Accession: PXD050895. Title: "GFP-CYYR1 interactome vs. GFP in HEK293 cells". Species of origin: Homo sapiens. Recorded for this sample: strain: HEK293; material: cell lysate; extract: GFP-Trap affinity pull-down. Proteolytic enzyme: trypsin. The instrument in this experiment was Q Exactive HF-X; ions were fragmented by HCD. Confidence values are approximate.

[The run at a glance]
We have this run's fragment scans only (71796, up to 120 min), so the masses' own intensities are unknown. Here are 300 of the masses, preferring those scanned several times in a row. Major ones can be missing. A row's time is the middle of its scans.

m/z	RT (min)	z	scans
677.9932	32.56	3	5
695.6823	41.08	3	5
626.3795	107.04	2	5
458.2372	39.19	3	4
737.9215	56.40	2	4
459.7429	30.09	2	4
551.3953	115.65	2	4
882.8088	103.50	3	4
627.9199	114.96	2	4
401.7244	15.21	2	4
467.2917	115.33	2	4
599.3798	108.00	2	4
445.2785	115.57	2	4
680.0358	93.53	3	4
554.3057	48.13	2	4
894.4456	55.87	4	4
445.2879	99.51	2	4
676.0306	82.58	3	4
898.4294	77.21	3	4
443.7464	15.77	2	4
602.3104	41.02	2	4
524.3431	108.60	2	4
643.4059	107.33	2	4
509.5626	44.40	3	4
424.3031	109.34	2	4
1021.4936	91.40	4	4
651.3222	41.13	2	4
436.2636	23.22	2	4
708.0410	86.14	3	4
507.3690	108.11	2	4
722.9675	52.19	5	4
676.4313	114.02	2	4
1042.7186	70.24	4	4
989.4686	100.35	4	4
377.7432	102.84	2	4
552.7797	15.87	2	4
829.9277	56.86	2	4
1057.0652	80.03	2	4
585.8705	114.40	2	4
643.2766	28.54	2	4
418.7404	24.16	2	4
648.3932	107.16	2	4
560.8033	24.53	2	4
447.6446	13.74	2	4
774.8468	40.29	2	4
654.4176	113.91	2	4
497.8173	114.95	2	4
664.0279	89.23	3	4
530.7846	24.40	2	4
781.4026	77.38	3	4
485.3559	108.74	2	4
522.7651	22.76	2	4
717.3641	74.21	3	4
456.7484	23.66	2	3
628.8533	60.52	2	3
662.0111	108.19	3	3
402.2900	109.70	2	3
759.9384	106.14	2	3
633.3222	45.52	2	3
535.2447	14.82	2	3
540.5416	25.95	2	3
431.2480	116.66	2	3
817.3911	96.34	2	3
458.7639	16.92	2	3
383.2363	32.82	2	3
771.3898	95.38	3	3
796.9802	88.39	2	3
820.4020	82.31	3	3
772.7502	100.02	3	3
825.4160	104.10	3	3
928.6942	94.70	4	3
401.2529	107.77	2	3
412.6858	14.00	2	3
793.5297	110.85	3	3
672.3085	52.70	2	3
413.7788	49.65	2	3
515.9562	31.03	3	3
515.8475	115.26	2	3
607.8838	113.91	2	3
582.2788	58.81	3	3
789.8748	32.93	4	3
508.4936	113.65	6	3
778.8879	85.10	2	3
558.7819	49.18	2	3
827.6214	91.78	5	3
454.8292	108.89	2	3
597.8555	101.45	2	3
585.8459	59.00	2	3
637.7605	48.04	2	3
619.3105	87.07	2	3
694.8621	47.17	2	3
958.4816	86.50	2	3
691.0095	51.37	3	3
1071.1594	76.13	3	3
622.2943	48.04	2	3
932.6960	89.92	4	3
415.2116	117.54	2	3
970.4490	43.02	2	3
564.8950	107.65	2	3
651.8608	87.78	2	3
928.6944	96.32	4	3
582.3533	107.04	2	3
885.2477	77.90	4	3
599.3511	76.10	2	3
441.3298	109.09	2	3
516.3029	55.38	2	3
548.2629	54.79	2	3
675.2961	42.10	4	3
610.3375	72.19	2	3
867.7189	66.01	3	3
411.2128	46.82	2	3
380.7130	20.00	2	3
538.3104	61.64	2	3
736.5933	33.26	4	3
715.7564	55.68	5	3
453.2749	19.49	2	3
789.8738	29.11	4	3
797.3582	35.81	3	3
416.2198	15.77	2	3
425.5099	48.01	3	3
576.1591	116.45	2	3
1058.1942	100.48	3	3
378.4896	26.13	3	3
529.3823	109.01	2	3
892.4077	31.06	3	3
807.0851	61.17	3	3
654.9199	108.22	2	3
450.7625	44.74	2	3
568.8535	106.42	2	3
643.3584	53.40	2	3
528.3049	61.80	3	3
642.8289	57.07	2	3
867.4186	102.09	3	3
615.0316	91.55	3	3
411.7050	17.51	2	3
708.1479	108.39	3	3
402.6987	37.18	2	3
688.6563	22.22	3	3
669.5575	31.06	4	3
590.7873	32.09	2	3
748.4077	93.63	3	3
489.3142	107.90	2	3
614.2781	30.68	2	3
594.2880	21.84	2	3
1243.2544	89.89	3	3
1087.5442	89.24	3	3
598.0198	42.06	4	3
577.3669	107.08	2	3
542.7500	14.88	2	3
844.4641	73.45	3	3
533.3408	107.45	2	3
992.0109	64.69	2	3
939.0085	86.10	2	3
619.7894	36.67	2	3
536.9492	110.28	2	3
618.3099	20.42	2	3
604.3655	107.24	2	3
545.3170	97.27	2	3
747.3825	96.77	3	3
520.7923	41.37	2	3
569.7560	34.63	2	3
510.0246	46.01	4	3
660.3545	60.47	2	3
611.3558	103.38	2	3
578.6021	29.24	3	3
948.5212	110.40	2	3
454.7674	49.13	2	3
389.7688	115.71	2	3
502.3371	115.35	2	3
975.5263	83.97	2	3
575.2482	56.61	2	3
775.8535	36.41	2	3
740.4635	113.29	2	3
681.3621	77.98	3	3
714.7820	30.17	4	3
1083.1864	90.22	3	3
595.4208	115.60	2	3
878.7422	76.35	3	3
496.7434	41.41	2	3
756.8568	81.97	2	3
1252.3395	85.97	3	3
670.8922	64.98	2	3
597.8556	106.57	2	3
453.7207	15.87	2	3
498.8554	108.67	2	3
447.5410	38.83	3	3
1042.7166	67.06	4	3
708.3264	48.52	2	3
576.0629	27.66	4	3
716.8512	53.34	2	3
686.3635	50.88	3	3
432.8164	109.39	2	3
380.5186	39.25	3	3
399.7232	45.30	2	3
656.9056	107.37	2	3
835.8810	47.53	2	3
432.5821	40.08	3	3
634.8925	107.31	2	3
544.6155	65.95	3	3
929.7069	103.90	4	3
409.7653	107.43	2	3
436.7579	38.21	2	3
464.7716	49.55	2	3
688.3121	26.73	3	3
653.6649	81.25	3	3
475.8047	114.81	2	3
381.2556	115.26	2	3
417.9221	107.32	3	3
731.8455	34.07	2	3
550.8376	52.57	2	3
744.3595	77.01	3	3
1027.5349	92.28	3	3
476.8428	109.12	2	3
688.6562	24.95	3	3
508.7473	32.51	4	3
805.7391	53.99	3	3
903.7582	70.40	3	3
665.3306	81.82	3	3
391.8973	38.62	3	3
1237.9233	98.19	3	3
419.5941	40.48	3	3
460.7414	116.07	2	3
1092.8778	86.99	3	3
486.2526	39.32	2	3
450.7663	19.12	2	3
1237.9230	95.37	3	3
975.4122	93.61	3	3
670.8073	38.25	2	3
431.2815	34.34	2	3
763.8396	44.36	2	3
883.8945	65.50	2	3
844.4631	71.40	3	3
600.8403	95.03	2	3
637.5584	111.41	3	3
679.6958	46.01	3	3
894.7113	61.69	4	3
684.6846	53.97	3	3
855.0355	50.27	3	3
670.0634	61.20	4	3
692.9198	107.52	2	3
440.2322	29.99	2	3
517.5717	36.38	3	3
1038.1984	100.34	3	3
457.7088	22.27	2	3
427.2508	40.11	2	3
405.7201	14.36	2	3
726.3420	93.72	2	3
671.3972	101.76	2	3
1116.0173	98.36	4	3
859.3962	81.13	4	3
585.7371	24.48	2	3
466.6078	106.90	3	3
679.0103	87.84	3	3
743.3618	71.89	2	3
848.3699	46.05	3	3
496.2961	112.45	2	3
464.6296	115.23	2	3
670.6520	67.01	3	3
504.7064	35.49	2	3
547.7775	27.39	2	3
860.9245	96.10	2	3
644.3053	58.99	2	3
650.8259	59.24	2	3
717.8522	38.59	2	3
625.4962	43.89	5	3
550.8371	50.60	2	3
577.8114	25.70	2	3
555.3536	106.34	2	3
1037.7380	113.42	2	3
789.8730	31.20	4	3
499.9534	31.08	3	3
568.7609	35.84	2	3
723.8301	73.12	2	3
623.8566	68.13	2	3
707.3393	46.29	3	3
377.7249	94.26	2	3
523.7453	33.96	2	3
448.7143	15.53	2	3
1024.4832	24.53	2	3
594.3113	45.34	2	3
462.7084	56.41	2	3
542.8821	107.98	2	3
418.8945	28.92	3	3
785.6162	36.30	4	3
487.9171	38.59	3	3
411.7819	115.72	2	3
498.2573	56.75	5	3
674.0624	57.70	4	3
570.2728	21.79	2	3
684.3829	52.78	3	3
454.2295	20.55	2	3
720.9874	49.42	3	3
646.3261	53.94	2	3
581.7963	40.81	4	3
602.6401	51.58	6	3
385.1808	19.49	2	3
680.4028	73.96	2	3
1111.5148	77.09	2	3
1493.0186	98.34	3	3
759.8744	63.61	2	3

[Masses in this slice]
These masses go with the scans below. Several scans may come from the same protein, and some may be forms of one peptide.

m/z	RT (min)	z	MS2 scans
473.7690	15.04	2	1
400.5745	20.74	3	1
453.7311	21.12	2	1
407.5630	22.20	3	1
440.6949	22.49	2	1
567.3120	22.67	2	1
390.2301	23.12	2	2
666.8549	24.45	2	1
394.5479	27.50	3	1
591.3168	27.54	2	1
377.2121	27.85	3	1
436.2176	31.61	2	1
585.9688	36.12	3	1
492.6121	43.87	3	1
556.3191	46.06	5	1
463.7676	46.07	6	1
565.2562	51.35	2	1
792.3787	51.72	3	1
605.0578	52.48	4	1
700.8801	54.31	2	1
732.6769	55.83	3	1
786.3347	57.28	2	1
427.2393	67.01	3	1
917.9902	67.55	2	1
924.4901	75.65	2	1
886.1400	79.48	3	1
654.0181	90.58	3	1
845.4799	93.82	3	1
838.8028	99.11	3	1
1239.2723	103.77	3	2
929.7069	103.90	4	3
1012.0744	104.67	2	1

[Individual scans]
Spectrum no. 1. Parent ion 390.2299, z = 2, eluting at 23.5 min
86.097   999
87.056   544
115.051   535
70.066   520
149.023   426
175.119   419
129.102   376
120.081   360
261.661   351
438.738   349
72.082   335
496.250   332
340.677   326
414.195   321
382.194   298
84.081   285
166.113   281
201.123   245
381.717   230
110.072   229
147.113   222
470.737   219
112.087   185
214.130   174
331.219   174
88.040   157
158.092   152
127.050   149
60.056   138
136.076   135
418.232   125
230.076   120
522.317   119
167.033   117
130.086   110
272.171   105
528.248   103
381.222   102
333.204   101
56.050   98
Fragment assignments: immonium L/I at 86.097; immonium P at 70.066; y1 at 175.119; y4++ at 261.661; immonium V at 72.082; prec-NH3++ at 381.717; immonium H at 110.072; immonium R-NH3 at 112.087; y1-NH3 at 158.092; y4 at 522.317; y2 at 272.171; prec-H2O++ at 381.222
Proposed peptides: {"ASVHLPR": "high, 85%"}

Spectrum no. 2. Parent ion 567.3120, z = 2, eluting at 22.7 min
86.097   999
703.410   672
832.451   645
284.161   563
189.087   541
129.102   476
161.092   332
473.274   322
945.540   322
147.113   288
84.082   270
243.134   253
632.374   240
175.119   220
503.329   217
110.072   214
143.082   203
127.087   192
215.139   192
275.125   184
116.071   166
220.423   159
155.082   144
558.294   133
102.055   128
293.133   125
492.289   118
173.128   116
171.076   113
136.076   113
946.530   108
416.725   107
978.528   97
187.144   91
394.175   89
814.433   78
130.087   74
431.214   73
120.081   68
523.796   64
Fragment assignments: immonium L/I at 86.097; y6 at 703.410; y7 at 832.451; b3-H2O at 284.161; b2 at 189.087; y1-H2O at 129.102; a2 at 161.092; y8++ at 473.274; y8 at 945.540; y1 at 147.113; immonium K-NH3 at 84.082; int LE at 243.134; y5 at 632.374; y4 at 503.329; int TL at 215.139; immonium E at 102.055; b2-H2O at 171.076; y7++ at 416.725; int TL-CO at 187.144; y7-H2O at 814.433; y1-NH3 at 130.087; b4 at 431.214; y9++ at 523.796
Proposed peptides: {"STLEAETRVK": "very high, 99%"}

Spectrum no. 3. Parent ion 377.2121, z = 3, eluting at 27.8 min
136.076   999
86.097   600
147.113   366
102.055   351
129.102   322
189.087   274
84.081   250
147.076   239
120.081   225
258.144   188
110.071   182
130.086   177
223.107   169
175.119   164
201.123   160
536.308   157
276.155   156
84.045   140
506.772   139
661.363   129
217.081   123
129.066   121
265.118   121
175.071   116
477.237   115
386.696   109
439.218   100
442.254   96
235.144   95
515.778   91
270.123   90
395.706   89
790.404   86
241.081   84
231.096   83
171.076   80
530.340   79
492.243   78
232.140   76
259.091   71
Fragment assignments: immonium L/I at 86.097; y1 at 147.113; immonium E at 102.055; y1-H2O at 129.102; immonium K-NH3 at 84.081; y1-NH3 at 130.086; a2 at 201.123; immonium E-H2O at 84.045; y8-H2O++ at 506.772; y7-H2O++ at 442.254; y8++ at 515.778; y4 at 530.340
Proposed peptides: {"VEEELNRLK": "high, 90%"}

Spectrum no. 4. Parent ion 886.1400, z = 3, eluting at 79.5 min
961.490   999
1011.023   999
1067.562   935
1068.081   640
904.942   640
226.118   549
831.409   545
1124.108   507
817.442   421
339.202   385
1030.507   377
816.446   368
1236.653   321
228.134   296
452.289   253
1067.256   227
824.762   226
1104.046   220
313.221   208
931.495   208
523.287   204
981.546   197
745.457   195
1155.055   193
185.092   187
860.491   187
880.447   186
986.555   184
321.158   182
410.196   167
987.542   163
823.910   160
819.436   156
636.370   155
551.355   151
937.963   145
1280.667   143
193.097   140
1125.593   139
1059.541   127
Fragment assignments: y18++ at 961.490; y19++ at 1011.023; y20++ at 1067.562; y17++ at 904.942; int PQ at 226.118; y16++ at 831.409; y21++ at 1124.108; int PQL at 339.202; y23++ at 1236.653; int PQLL at 452.289; y8 at 931.495; b5 at 523.287; b2 at 185.092; b4 at 410.196; b6 at 636.370; int PQLLV at 551.355; y9 at 1059.541
Proposed peptides: {"PSPQLLVLFGSQTGTAQDVSERLGR": "high, 90%"}

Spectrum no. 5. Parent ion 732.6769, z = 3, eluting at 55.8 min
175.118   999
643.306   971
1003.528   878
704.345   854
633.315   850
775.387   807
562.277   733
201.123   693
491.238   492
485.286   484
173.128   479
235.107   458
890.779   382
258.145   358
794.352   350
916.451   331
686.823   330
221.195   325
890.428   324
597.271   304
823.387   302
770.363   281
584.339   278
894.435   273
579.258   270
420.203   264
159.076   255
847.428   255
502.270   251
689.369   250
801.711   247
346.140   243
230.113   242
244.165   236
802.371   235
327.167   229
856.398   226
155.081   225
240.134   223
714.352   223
Fragment assignments: y1 at 175.118; y17++ at 643.306; y8 at 704.345; y7 at 633.315; y9 at 775.387; y6 at 562.277; y5 at 491.238; int SF at 235.107; y18++ at 686.823; y4 at 420.203; b2 at 159.076; b3 at 230.113; int PG at 155.081
Proposed peptides: {"SAASSSVSFSPGGGGGGAAAAAAAACR": "high, 90%"}

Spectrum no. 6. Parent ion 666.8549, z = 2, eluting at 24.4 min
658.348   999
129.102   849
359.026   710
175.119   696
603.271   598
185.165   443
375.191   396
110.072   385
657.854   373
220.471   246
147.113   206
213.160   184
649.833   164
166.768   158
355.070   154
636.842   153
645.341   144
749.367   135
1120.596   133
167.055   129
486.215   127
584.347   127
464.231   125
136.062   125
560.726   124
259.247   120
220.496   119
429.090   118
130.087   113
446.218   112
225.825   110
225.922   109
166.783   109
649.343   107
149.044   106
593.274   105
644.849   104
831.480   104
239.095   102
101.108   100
Fragment assignments: prec-NH3++ at 658.348; y1 at 175.119; y6++ at 375.191; prec-H2O++ at 657.854; b5 at 584.347; y4 at 464.231; y4-H2O at 446.218; y5 at 593.274; a1 at 101.108
Proposed peptides: {"KNLIDRETGMR": "high, 90%"}

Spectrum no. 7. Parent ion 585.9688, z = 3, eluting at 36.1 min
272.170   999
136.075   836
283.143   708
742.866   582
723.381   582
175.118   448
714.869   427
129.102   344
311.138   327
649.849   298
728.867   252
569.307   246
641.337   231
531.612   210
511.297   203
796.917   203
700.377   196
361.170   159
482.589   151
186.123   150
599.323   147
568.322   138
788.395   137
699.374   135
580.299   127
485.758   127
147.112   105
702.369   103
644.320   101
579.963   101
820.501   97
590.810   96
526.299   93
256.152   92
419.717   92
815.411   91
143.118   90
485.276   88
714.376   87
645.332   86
Fragment assignments: y2 at 272.170; immonium Y at 136.075; a2 at 283.143; b13++ at 742.866; y13++ at 723.381; y1 at 175.118; y13-NH3++ at 714.869; b2 at 311.138; y12-NH3++ at 641.337; y14+++ at 531.612; y14++ at 796.917; y13+++ at 482.589; y11++ at 599.323; y14-NH3++ at 788.395; prec-H2O+++ isotope at 580.299; prec-H2O+++ at 579.963; y11-NH3++ at 590.810; y13-H2O++ at 714.376
Proposed peptides: {"YFFTSVSRPGRGEPR": "high, 90%"}

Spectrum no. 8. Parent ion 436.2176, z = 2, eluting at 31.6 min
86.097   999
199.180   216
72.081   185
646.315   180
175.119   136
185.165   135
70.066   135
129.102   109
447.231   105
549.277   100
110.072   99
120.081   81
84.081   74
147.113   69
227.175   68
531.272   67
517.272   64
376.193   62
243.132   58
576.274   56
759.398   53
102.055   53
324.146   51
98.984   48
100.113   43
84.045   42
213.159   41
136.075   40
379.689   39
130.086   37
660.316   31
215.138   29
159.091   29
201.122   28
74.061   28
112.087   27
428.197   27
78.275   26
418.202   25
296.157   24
Fragment assignments: immonium L/I at 86.097; y1 at 175.119; y4 at 447.231; y3 at 376.193; y5 at 576.274; immonium E at 102.055; a1 at 84.045; immonium R-NH3 at 112.087; b3 at 296.157
Proposed peptides: {"(-17.03)-QALEASNR": "very high, 98%"}

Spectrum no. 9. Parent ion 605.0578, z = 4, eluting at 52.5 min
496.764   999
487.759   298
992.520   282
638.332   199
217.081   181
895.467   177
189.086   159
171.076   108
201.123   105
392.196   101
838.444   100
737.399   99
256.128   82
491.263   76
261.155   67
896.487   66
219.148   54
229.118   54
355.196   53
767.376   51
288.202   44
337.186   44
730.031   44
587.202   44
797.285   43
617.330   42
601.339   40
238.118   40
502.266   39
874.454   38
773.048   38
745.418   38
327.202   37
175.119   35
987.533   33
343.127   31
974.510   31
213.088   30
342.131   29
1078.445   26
Fragment assignments: no assignments
Proposed peptides: no peptide assigned
Some peaks fit a peptide that may have been co-isolated: TDPGTVFVMNK, charge 2, m/z 604.81; its peaks: b2 at 217.081; y2 at 261.155; y3 at 392.196; y4 at 491.263; y5 at 638.332; y6 at 737.399; y7 at 838.444; y8 at 895.467; y9 at 992.520

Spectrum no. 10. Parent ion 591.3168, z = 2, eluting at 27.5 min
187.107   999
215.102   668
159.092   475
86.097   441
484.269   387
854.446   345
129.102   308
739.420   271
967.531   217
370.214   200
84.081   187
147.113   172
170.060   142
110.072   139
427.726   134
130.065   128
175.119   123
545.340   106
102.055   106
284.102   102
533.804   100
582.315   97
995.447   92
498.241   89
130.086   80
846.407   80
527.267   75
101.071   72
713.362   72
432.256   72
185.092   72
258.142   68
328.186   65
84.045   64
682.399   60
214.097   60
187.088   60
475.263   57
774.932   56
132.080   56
Fragment assignments: a2 at 187.107; b2 at 215.102; immonium L/I at 86.097; y8++ at 484.269; y7 at 854.446; y1-H2O at 129.102; y6 at 739.420; y8 at 967.531; y6++ at 370.214; immonium K-NH3 at 84.081; y1 at 147.113; immonium H at 110.072; y7++ at 427.726; y4 at 545.340; immonium E at 102.055; y9++ at 533.804; prec-H2O++ at 582.315; y1-NH3 at 130.086; y3 at 432.256; y2-H2O at 258.142; b3 at 328.186; immonium E-H2O at 84.045; y5 at 682.399; y8-H2O++ at 475.263
Proposed peptides: {"DVLDGHLREK": "very high, 99%"}

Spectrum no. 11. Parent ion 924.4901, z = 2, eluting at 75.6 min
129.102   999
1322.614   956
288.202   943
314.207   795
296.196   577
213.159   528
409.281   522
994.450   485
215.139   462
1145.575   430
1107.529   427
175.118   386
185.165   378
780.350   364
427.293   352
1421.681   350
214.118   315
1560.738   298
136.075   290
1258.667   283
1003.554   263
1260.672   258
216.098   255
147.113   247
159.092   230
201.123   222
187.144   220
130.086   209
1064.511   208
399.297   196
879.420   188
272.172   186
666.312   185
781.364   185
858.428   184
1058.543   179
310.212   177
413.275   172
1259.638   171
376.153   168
Fragment assignments: y1-H2O at 129.102; y11 at 1322.614; b3 at 314.207; b3-H2O at 296.196; b2 at 213.159; b4-H2O at 409.281; y8 at 994.450; int LT at 215.139; y9 at 1107.529; a2 at 185.165; y6 at 780.350; b4 at 427.293; y12 at 1421.681; int VN at 214.118; int SQ at 216.098; y1 at 147.113; int LT-CO at 187.144; y1-NH3 at 130.086; a4 at 399.297; y7 at 879.420; y5 at 666.312
Proposed peptides: {"VLTLVSQIDVNNEFEK": "very high, 99%"}

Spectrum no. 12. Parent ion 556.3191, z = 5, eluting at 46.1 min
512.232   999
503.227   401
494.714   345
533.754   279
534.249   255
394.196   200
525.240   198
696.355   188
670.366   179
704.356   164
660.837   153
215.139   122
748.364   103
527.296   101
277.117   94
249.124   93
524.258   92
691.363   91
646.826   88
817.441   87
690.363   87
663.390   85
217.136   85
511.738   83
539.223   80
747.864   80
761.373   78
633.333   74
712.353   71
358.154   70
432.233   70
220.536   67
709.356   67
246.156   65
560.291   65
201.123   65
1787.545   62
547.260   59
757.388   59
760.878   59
Fragment assignments: y12++ at 670.366; y5 at 527.296; b6 at 690.363; b12++ at 663.390
Proposed peptides: {"HRPGELKPLPTVLPSIHQLHPASPR": "low, 60%"}

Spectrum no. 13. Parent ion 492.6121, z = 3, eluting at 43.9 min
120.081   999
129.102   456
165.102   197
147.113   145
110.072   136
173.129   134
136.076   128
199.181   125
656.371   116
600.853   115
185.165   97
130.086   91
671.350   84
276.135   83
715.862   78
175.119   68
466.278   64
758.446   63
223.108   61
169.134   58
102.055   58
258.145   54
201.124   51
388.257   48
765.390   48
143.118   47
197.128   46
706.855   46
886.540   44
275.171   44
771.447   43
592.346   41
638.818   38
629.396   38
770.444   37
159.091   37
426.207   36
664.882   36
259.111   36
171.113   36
Fragment assignments: immonium F at 120.081; y1-H2O at 129.102; y1 at 147.113; int SL-CO at 173.129; y11-NH3++ at 656.371; y10++ at 600.853; y1-NH3 at 130.086; b2 at 276.135; y6 at 758.446; immonium E at 102.055; y2-NH3 at 258.145; int SL at 201.124; y3 at 388.257; y7 at 886.540; y2 at 275.171; y10-NH3++ at 592.346; y5 at 629.396; y11++ at 664.882; b2-NH3 at 259.111
Proposed peptides: {"FQNSLKELQLQK": "very high, 99%"}

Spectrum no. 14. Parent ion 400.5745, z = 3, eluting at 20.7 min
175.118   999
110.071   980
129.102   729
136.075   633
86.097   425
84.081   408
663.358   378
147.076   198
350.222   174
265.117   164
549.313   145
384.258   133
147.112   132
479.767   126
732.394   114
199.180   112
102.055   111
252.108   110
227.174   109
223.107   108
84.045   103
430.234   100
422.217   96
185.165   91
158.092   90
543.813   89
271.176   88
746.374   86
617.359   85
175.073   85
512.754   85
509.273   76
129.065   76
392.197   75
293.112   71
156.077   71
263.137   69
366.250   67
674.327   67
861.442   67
Fragment assignments: y1 at 175.118; immonium L/I at 86.097; immonium K-NH3 at 84.081; y8++ at 479.767; immonium E at 102.055; immonium E-H2O at 84.045; y7++ at 430.234; y1-NH3 at 158.092; y9++ at 543.813; y6 at 746.374
Proposed peptides: {"IKVLEQDKAR": "very high, 99%"}

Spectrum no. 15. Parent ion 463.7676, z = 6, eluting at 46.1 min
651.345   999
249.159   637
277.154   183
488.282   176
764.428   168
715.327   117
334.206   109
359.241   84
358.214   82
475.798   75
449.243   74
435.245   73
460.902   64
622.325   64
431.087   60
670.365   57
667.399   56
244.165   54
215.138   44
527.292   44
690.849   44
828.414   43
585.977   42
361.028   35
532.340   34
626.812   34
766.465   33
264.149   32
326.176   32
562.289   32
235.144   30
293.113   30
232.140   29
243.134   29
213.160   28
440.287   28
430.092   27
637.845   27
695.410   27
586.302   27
Fragment assignments: y12++ at 670.365; y5 at 527.292; y5++ at 264.149
Proposed peptides: {"HRPGELKPLPTVLPSIHQLHPASPR": "low, 60%"}
Looks chimeric with: YLYEIAR, charge 2, m/z 464.25; its peaks: b2 at 277.154; y3 at 359.241; y4 at 488.282; y5 at 651.345; y6 at 764.428

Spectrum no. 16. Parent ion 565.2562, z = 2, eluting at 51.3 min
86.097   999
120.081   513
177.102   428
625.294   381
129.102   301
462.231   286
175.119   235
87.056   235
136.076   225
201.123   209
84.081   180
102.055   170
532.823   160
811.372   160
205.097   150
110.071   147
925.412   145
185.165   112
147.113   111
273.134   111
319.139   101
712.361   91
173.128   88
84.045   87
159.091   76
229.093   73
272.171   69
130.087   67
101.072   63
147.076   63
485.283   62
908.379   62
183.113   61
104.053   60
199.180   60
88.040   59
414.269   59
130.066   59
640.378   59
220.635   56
Fragment assignments: immonium F at 120.081; a2 at 177.102; y5 at 625.294; y4 at 462.231; y1 at 175.119; immonium N at 87.056; immonium Y at 136.076; immonium E at 102.055; y6 at 811.372; b2 at 205.097; y7 at 925.412; b3 at 319.139; immonium E-H2O at 84.045; immonium W at 159.091
Proposed peptides: {"GFNWYGTER": "very high, 99%"}

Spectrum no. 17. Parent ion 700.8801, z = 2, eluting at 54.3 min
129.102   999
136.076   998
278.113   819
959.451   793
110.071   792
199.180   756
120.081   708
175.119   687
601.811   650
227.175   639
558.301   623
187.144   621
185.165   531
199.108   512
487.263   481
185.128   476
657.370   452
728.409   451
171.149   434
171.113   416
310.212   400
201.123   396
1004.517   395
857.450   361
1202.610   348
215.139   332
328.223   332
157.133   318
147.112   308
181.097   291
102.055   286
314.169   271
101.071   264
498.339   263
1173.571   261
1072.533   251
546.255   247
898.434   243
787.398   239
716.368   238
Fragment assignments: immonium F at 120.081; y1 at 175.119; y11++ at 601.811; y5 at 558.301; y4 at 487.263; y6 at 657.370; y7 at 728.409; a2 at 171.149; y9 at 1004.517; y8 at 857.450; y11 at 1202.610; immonium E at 102.055; immonium Q at 101.071; int PTFEA at 546.255
Proposed peptides: {"VVPTFEAVAPQSR": "very high, 99%"}

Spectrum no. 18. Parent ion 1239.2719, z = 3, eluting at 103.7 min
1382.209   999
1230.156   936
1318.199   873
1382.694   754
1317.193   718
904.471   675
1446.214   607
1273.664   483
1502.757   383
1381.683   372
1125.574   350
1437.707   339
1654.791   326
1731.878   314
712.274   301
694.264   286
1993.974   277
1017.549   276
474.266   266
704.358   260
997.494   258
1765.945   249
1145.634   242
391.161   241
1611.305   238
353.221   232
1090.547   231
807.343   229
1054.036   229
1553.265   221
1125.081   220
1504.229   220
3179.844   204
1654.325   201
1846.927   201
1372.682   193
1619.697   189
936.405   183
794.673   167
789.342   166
Fragment assignments: y22++ at 1230.156; y24++ at 1317.193; y8 at 904.471; y26++ at 1446.214; y23++ at 1273.664; y27++ at 1502.757; y25++ at 1381.683; y20++ isotope at 1125.574; y26-NH3++ at 1437.707; y15 at 1731.878; b7 at 712.274; b7-H2O at 694.264; y17 at 1993.974; y9 at 1017.549; y4 at 474.266; y6 at 704.358; y17++ at 997.494; y10 at 1145.634; b4-H2O at 391.161; b8-H2O at 807.343; y18++ at 1054.036; y28++ at 1553.265; y20++ at 1125.081; y30++ at 1654.325; y16 at 1846.927; y25-H2O++ at 1372.682; b9-H2O at 936.405
Proposed peptides: {"SSSFSDTLEESSPIAAIFDTENLEKISITEGIER": "very high, 99%"}

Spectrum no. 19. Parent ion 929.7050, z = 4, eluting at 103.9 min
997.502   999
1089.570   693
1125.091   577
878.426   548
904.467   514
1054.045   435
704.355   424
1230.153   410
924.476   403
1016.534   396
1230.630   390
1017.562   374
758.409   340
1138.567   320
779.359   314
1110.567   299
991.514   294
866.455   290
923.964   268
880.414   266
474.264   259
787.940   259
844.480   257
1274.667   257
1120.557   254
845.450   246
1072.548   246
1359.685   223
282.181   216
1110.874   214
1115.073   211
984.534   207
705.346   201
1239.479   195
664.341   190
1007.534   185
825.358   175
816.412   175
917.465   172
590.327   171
The same neutral mass as scan 18, at another charge and at about the same time. Recurring here: that scan's y4, y6, y8, y9, y17++, y18++, y20++ and y22++.
Fragment assignments: y17++ at 997.502; y19++ at 1089.570; y20++ at 1125.091; y8 at 904.467; y18++ at 1054.045; y6 at 704.355; y22++ at 1230.153; y9 at 1017.562; y15++ at 866.455; y16++ at 923.964; y4 at 474.264; int PIA at 282.181; b12-H2O at 1239.479; b8 at 825.358
Proposed peptides: {"SSSFSDTLEESSPIAAIFDTENLEKISITEGIER": "high, 90%"}

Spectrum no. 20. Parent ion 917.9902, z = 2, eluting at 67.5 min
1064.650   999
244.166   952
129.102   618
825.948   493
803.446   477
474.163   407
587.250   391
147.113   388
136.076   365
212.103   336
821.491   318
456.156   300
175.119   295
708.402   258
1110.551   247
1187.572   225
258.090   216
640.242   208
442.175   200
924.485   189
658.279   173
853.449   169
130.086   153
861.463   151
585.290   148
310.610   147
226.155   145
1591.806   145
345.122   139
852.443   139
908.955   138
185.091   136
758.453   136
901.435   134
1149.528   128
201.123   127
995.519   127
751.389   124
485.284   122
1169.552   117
Fragment assignments: y10 at 1064.650; y2 at 244.166; y1-H2O at 129.102; y16++ at 825.948; int PCGSE at 474.163; int PCGSEL at 587.250; y1 at 147.113; int PCG at 258.090; b7-H2O at 640.242; b5 at 442.175; y1-NH3 at 130.086; y17++ at 861.463; y2-H2O at 226.155; b16 at 1591.806; int PCGS at 345.122; b2 at 185.091
Proposed peptides: {"(+42.01)-AAPCGSELPANSPLKIPK": "high, 90%"}

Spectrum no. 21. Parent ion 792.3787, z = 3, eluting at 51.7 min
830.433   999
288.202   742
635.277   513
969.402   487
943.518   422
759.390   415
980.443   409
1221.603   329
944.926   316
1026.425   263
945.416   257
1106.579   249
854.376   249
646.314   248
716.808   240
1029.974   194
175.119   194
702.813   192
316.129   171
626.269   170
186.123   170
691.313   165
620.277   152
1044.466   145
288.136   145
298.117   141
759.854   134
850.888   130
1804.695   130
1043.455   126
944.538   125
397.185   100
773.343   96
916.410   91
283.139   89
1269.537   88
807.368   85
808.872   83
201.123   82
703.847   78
Fragment assignments: y7 at 830.433; y2 at 288.202; b11++ at 635.277; b8 at 969.402; y8 at 943.518; y6 at 759.390; y10 at 1221.603; b9 at 1026.425; y9 at 1106.579; b7 at 854.376; y5 at 646.314; b12++ at 716.808; y1 at 175.119; b11-H2O++ at 626.269; int GK at 186.123; b6 at 691.313; b5 at 620.277; b18++ at 1044.466; b13++ at 773.343; b11 at 1269.537; b14++ at 808.872
Proposed peptides: {"GYRQDAYDGKDYIALNEDLR": "very high, 99%"}

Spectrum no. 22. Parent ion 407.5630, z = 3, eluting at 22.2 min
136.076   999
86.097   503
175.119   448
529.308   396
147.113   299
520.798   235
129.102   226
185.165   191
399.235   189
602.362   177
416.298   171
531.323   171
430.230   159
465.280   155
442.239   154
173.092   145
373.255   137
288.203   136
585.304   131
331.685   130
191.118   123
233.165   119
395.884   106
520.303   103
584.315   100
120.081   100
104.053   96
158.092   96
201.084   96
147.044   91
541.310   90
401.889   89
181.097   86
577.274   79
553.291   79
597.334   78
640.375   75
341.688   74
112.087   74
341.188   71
Fragment assignments: immonium Y at 136.076; immonium L/I at 86.097; y1 at 175.119; y8++ at 529.308; y8-NH3++ at 520.798; int REI at 399.235; y3 at 416.298; y4 at 531.323; y7++ at 465.280; y2 at 288.203; y8-H2O++ at 520.303; y1-NH3 at 158.092; prec-NH3+++ at 401.889; b4 at 577.274; immonium R-NH3 at 112.087
Proposed peptides: {"YQREIDKLR": "very high, 99%"}
Looks chimeric with: RIGDVVR, charge 2, m/z 407.75; its peaks: y3 at 373.255; b4 at 442.239; b5 at 541.310; b6 at 640.375

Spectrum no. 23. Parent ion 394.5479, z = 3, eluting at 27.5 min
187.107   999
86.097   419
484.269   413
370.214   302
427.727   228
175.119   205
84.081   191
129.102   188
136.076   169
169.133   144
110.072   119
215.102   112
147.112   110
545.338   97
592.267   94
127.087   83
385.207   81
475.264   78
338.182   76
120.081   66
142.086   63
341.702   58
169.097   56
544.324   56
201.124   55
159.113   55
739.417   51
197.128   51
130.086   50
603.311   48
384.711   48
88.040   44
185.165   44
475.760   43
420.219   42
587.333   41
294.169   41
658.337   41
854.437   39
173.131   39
The same neutral mass as scan 10, at another charge and at about the same time. The peaks in common include scan 10's b2, y1, y4, y6, y6++, y7++ and y8++.
Fragment assignments: a2 at 187.107; immonium L/I at 86.097; y8++ at 484.269; y6++ at 370.214; y7++ at 427.727; immonium K-NH3 at 84.081; y1-H2O at 129.102; immonium H at 110.072; b2 at 215.102; y1 at 147.112; y4 at 545.338; int VLDG at 385.207; y8-H2O++ at 475.264; y5++ at 341.702; y6 at 739.417; y1-NH3 at 130.086; a1 at 88.040; y8-NH3++ at 475.760
Proposed peptides: {"DVLDGHLREK": "very high, 99%"}

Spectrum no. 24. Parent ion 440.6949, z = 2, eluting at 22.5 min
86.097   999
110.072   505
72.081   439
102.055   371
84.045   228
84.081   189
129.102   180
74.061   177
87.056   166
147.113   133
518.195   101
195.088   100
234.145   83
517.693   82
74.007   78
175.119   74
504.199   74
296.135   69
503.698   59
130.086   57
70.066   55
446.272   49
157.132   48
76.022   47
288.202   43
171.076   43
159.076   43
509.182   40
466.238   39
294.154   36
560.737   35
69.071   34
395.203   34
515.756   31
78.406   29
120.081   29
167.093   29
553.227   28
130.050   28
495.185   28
Fragment assignments: immonium L/I at 86.097; a1 at 102.055; immonium E-H2O at 84.045; y1 at 175.119; y4 at 446.272; y2 at 288.202
Proposed peptides: {"ESCDSALR": "high, 90%"}

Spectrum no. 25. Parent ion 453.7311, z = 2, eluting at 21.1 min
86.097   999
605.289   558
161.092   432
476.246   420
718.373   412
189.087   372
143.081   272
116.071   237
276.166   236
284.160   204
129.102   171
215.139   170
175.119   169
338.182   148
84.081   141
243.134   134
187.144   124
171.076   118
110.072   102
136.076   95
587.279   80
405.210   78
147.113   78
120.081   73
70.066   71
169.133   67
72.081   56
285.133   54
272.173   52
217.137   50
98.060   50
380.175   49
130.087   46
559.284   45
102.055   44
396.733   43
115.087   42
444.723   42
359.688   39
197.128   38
Relative to scan 2, the neutral mass is about 227.16 Da lighter. Recurring here: scan 2's b2. Shifted by that mass: that scan's y4 to 276.166 (y2 here), y5 to 405.210 (y3 here), y6 to 476.246 (y4 here), y7 to 605.289 (y5 here), y8 to 718.373 (y6 here).
Fragment assignments: immonium L/I at 86.097; y5 at 605.289; a2 at 161.092; y4 at 476.246; y6 at 718.373; b2 at 189.087; y2 at 276.166; b3-H2O at 284.160; int TL at 215.139; y1 at 175.119; int LE at 243.134; int TL-CO at 187.144; b2-H2O at 171.076; y5-H2O at 587.279; y3 at 405.210; immonium E at 102.055; prec-H2O++ at 444.723; y6++ at 359.688; int TL-H2O at 197.128
Proposed peptides: {"STLEAETR": "very high, 99%"}

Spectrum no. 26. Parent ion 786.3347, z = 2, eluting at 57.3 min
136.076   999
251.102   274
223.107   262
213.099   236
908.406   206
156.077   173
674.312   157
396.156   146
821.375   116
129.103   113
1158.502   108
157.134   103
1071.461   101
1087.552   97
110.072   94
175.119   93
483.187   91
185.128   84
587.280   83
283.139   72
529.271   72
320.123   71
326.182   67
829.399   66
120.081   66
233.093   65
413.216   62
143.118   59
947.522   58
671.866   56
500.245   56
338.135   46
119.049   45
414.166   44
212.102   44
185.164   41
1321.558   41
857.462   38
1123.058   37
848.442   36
Fragment assignments: immonium Y at 136.076; b2 at 251.102; a2 at 223.107; y2 at 213.099; y9 at 908.406; y1 at 156.077; y7 at 674.312; b3-H2O at 396.156; y8 at 821.375; y11 at 1158.502; y10 at 1071.461; immonium H at 110.072; b4-H2O at 483.187; y6 at 587.280; int SYS-H2O at 320.123; y3 at 326.182; immonium F at 120.081; b2-H2O at 233.093; y4 at 413.216; y5 at 500.245; int SYS at 338.135; b3 at 414.166; y12 at 1321.558
Proposed peptides: {"YSYSYSFSSSSIGH": "very high, 99%"}

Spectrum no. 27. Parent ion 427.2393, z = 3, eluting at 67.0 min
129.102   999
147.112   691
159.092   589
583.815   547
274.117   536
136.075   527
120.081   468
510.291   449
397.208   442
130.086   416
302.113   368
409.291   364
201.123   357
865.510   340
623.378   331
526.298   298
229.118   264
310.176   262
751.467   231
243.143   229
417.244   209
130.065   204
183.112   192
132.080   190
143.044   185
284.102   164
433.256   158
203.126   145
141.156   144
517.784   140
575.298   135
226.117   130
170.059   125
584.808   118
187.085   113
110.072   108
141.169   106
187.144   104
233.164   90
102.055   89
Fragment assignments: y1-H2O at 129.102; y1 at 147.112; immonium W at 159.092; y9++ at 583.815; int DW-CO at 274.117; immonium Y at 136.075; y4 at 510.291; y3 at 397.208; y1-NH3 at 130.086; int DW at 302.113; a2 at 201.123; y7 at 865.510; y5 at 623.378; y8++ at 526.298; b2 at 229.118; y2 at 310.176; y6 at 751.467; int NK at 243.143; y7++ at 433.256; y8-NH3++ at 517.784; y9-NH3++ at 575.298
Proposed peptides: {"IDWNKILSYK": "very high, 99%"}

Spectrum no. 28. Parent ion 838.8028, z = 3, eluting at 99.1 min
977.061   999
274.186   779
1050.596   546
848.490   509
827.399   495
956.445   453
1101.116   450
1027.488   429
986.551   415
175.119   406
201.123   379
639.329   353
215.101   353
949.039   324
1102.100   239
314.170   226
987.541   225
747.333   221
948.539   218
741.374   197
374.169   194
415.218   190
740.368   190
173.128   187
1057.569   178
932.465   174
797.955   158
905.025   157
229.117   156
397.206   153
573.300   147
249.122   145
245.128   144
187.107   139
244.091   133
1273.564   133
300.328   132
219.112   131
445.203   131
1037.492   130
Fragment assignments: y19++ at 977.061; y2 at 274.186; y20++ at 1050.596; y16++ at 848.490; y21++ at 1101.116; y1 at 175.119; int VT at 201.123; b2 at 215.101; y18++ isotope at 949.039; b3 at 314.170; y18++ at 948.539; b4 at 415.218; int VT-CO at 173.128; y15++ at 797.955; y17++ at 905.025; b4-H2O at 397.206; int TF at 249.122; a2 at 187.107
Proposed peptides: {"VDVTFGSLTSAALGLEPVVLRDVR": "high, 90%"}

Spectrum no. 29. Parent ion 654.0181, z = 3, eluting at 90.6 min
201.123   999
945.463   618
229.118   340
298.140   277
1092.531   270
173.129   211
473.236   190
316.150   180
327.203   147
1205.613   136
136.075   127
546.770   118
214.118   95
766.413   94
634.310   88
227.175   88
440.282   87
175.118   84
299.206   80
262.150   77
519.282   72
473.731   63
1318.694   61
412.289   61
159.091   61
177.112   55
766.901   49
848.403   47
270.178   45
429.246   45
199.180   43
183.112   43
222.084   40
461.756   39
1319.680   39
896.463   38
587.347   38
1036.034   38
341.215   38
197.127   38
Fragment assignments: a2 at 201.123; y8 at 945.463; b2 at 229.118; b3-H2O at 298.140; y9 at 1092.531; y8++ at 473.236; b3 at 316.150; int LGGV at 327.203; y10 at 1205.613; y9++ at 546.770; int GGV at 214.118; y14++ at 766.413; y5 at 634.310; int LL at 227.175; y1 at 175.118; y2 at 262.150; y4 at 519.282; y11 at 1318.694; y7 at 848.403; int LL-CO at 199.180; int PV at 197.127
Proposed peptides: {"DLSLGGVLLFPVDDKESR": "very high, 99%"}

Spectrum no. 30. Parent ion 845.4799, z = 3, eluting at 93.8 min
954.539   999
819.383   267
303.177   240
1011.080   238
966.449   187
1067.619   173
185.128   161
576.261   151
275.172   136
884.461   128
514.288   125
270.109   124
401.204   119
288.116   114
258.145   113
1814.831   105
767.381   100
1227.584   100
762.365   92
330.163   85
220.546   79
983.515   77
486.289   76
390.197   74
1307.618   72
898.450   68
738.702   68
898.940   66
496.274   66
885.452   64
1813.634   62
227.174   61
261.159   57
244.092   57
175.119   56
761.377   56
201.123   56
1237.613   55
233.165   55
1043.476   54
Fragment assignments: y17++ at 954.539; y2 at 303.177; y18++ at 1011.080; y19++ at 1067.619; b5 at 514.288; b3-H2O at 270.109; b4 at 401.204; b3 at 288.116; a5 at 486.289; b5-H2O at 496.274; int LL at 227.174; int QD at 244.092; y1 at 175.119; int SL at 201.123
Proposed peptides: {"ASELLLPAAASLRQDLLLLQDQR": "high, 90%"}
Looks chimeric with: AIFTGHSAVVEDVAWHLLHESLFGSVADDQK, charge 4, m/z 845.42; its peaks: b2 at 185.128; y2 at 275.172; y3 at 390.197; y5 at 576.261; y7 at 762.365; y8 at 819.383; b9 at 884.461; y9 at 966.449

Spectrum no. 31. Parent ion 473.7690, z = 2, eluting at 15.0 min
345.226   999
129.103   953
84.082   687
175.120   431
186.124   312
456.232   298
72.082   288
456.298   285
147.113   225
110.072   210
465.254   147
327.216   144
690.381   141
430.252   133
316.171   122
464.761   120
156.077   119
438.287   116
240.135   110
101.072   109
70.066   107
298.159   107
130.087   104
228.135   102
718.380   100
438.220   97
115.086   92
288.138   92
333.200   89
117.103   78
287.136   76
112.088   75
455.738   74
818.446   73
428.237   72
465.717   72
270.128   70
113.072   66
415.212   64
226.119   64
Fragment assignments: y1-H2O at 129.103; immonium K-NH3 at 84.082; immonium V at 72.082; y1 at 147.113; prec-NH3++ at 465.254; y6 at 690.381; prec-H2O++ at 464.761; b2-NH3 at 240.135; immonium Q at 101.072; y1-NH3 at 130.087; y7 at 818.446
Proposed peptides: {"KQVQTSQK": "high, 90%"}

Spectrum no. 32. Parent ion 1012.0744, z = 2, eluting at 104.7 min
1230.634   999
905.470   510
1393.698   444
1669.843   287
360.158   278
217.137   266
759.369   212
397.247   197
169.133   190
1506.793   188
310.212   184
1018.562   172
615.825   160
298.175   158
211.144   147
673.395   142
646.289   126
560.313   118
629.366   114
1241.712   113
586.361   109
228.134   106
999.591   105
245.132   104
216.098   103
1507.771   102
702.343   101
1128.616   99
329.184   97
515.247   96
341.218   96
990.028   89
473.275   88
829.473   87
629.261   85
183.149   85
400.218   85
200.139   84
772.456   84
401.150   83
Fragment assignments: y7 at 629.366; y13 at 1241.712; y11 at 999.591; y12 at 1128.616; y9 at 829.473
Proposed peptides: {"GVGDVLLQLEGISLGPGASLK": "high, 90%"}
Looks chimeric with: IMDATNILVSPLVYLYPDIPKEEAFGK, charge 3, m/z 1012.87; its peaks: b2 at 245.132; b3 at 360.158; b6 at 646.289; b7 at 759.369; y8 at 905.470; y9 at 1018.562; y11 at 1230.634; y12 at 1393.698; y13 at 1506.793; y14 at 1669.843

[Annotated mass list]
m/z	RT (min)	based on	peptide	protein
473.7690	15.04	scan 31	KQVQTSQK	DSP
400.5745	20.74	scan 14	IKVLEQDKAR	DSP
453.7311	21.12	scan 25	STLEAETR	DSP
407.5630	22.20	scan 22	YQREIDKLR	DSP
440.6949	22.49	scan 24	ESCDSALR	CAPZA1
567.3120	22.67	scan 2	STLEAETRVK	DSP
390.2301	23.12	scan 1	ASVHLPR	CHD1L
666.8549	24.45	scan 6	KNLIDRETGMR	DSP
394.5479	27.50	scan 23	DVLDGHLREK	DSP
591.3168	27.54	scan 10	DVLDGHLREK	DSP
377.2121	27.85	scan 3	VEEELNRLK	DSP
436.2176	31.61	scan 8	(-17.03)-QALEASNR	DSP
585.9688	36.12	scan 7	YFFTSVSRPGRGEPR	HLA-A
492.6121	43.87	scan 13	FQNSLKELQLQK	DSP
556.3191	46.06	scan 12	HRPGELKPLPTVLPSIHQLHPASPR (uncertain)	HAUS5, if the peptide is right
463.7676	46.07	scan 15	HRPGELKPLPTVLPSIHQLHPASPR (uncertain)	HAUS5, if the peptide is right
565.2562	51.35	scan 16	GFNWYGTER	CHD1L
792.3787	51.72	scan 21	GYRQDAYDGKDYIALNEDLR	HLA-A
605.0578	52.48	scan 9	unknown	-
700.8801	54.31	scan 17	VVPTFEAVAPQSR	HAUS5
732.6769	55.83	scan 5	SAASSSVSFSPGGGGGGAAAAAAAACR	MSANTD2
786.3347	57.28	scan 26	YSYSYSFSSSSIGH	DSP
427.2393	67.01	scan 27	IDWNKILSYK	CAPZA1 (or a close relative)
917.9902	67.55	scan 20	(+42.01)-AAPCGSELPANSPLKIPK	MSANTD2
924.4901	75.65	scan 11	VLTLVSQIDVNNEFEK	NUP205
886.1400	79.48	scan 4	PSPQLLVLFGSQTGTAQDVSERLGR	NDOR1
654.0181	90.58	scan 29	DLSLGGVLLFPVDDKESR	CHD1L
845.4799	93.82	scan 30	ASELLLPAAASLRQDLLLLQDQR	HAUS5
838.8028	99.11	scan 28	VDVTFGSLTSAALGLEPVVLRDVR	HAUS5
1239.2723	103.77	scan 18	SSSFSDTLEESSPIAAIFDTENLEKISITEGIER	DSP
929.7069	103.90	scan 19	SSSFSDTLEESSPIAAIFDTENLEKISITEGIER	DSP
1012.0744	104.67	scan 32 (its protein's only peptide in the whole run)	GVGDVLLQLEGISLGPGASLK	ENKD1 (rests on one peptide)

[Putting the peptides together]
- Scans 1, 16 and 29: 3 peptides of Chromodomain-helicase-DNA-binding protein 1-like (CHD1L, Q86WJ1). These scans cover residues 774-791, 836-842 and 849-857 of its 897 residues.
- Scans 2, 3, 6, 8, 10, 13, 14, 18, 19, 22, 23, 25, 26 and 31: 12 peptides of Desmoplakin (DSP, P15924). These scans cover residues 1559-1570, 1573-1581, 1638-1647, 1790-1797, 1819-1828, 1841-1850, 1935-1943, 2113-2123, 2451-2458, 2606-2639 and 2858-2871 of its 2871 residues.
- Scans 5 and 20: 2 peptides of Myb/SANT-like DNA-binding domain-containing protein 2 (MSANTD2, Q6P1R3). These scans cover residues 2-19 and 74-100 of its 559 residues.
- Scans 7 and 21: 2 peptides of HLA class I histocompatibility antigen, A alpha chain (HLA-A, P04439). These scans cover residues 31-45 and 136-155 of its 365 residues.
- Scans 17, 28 and 30: 3 peptides of HAUS augmin-like complex subunit 5 (HAUS5, O94927). These scans cover residues 166-189, 429-441 and 507-529 of its 633 residues. Scans 12 and 15 may belong here too.
- Scans 24 and 27: 2 peptides of F-actin-capping protein subunit alpha-1 (CAPZA1, P52907). These scans cover residues 122-129 and 269-278 of its 286 residues. 1 of the peptides could also come from a close relative.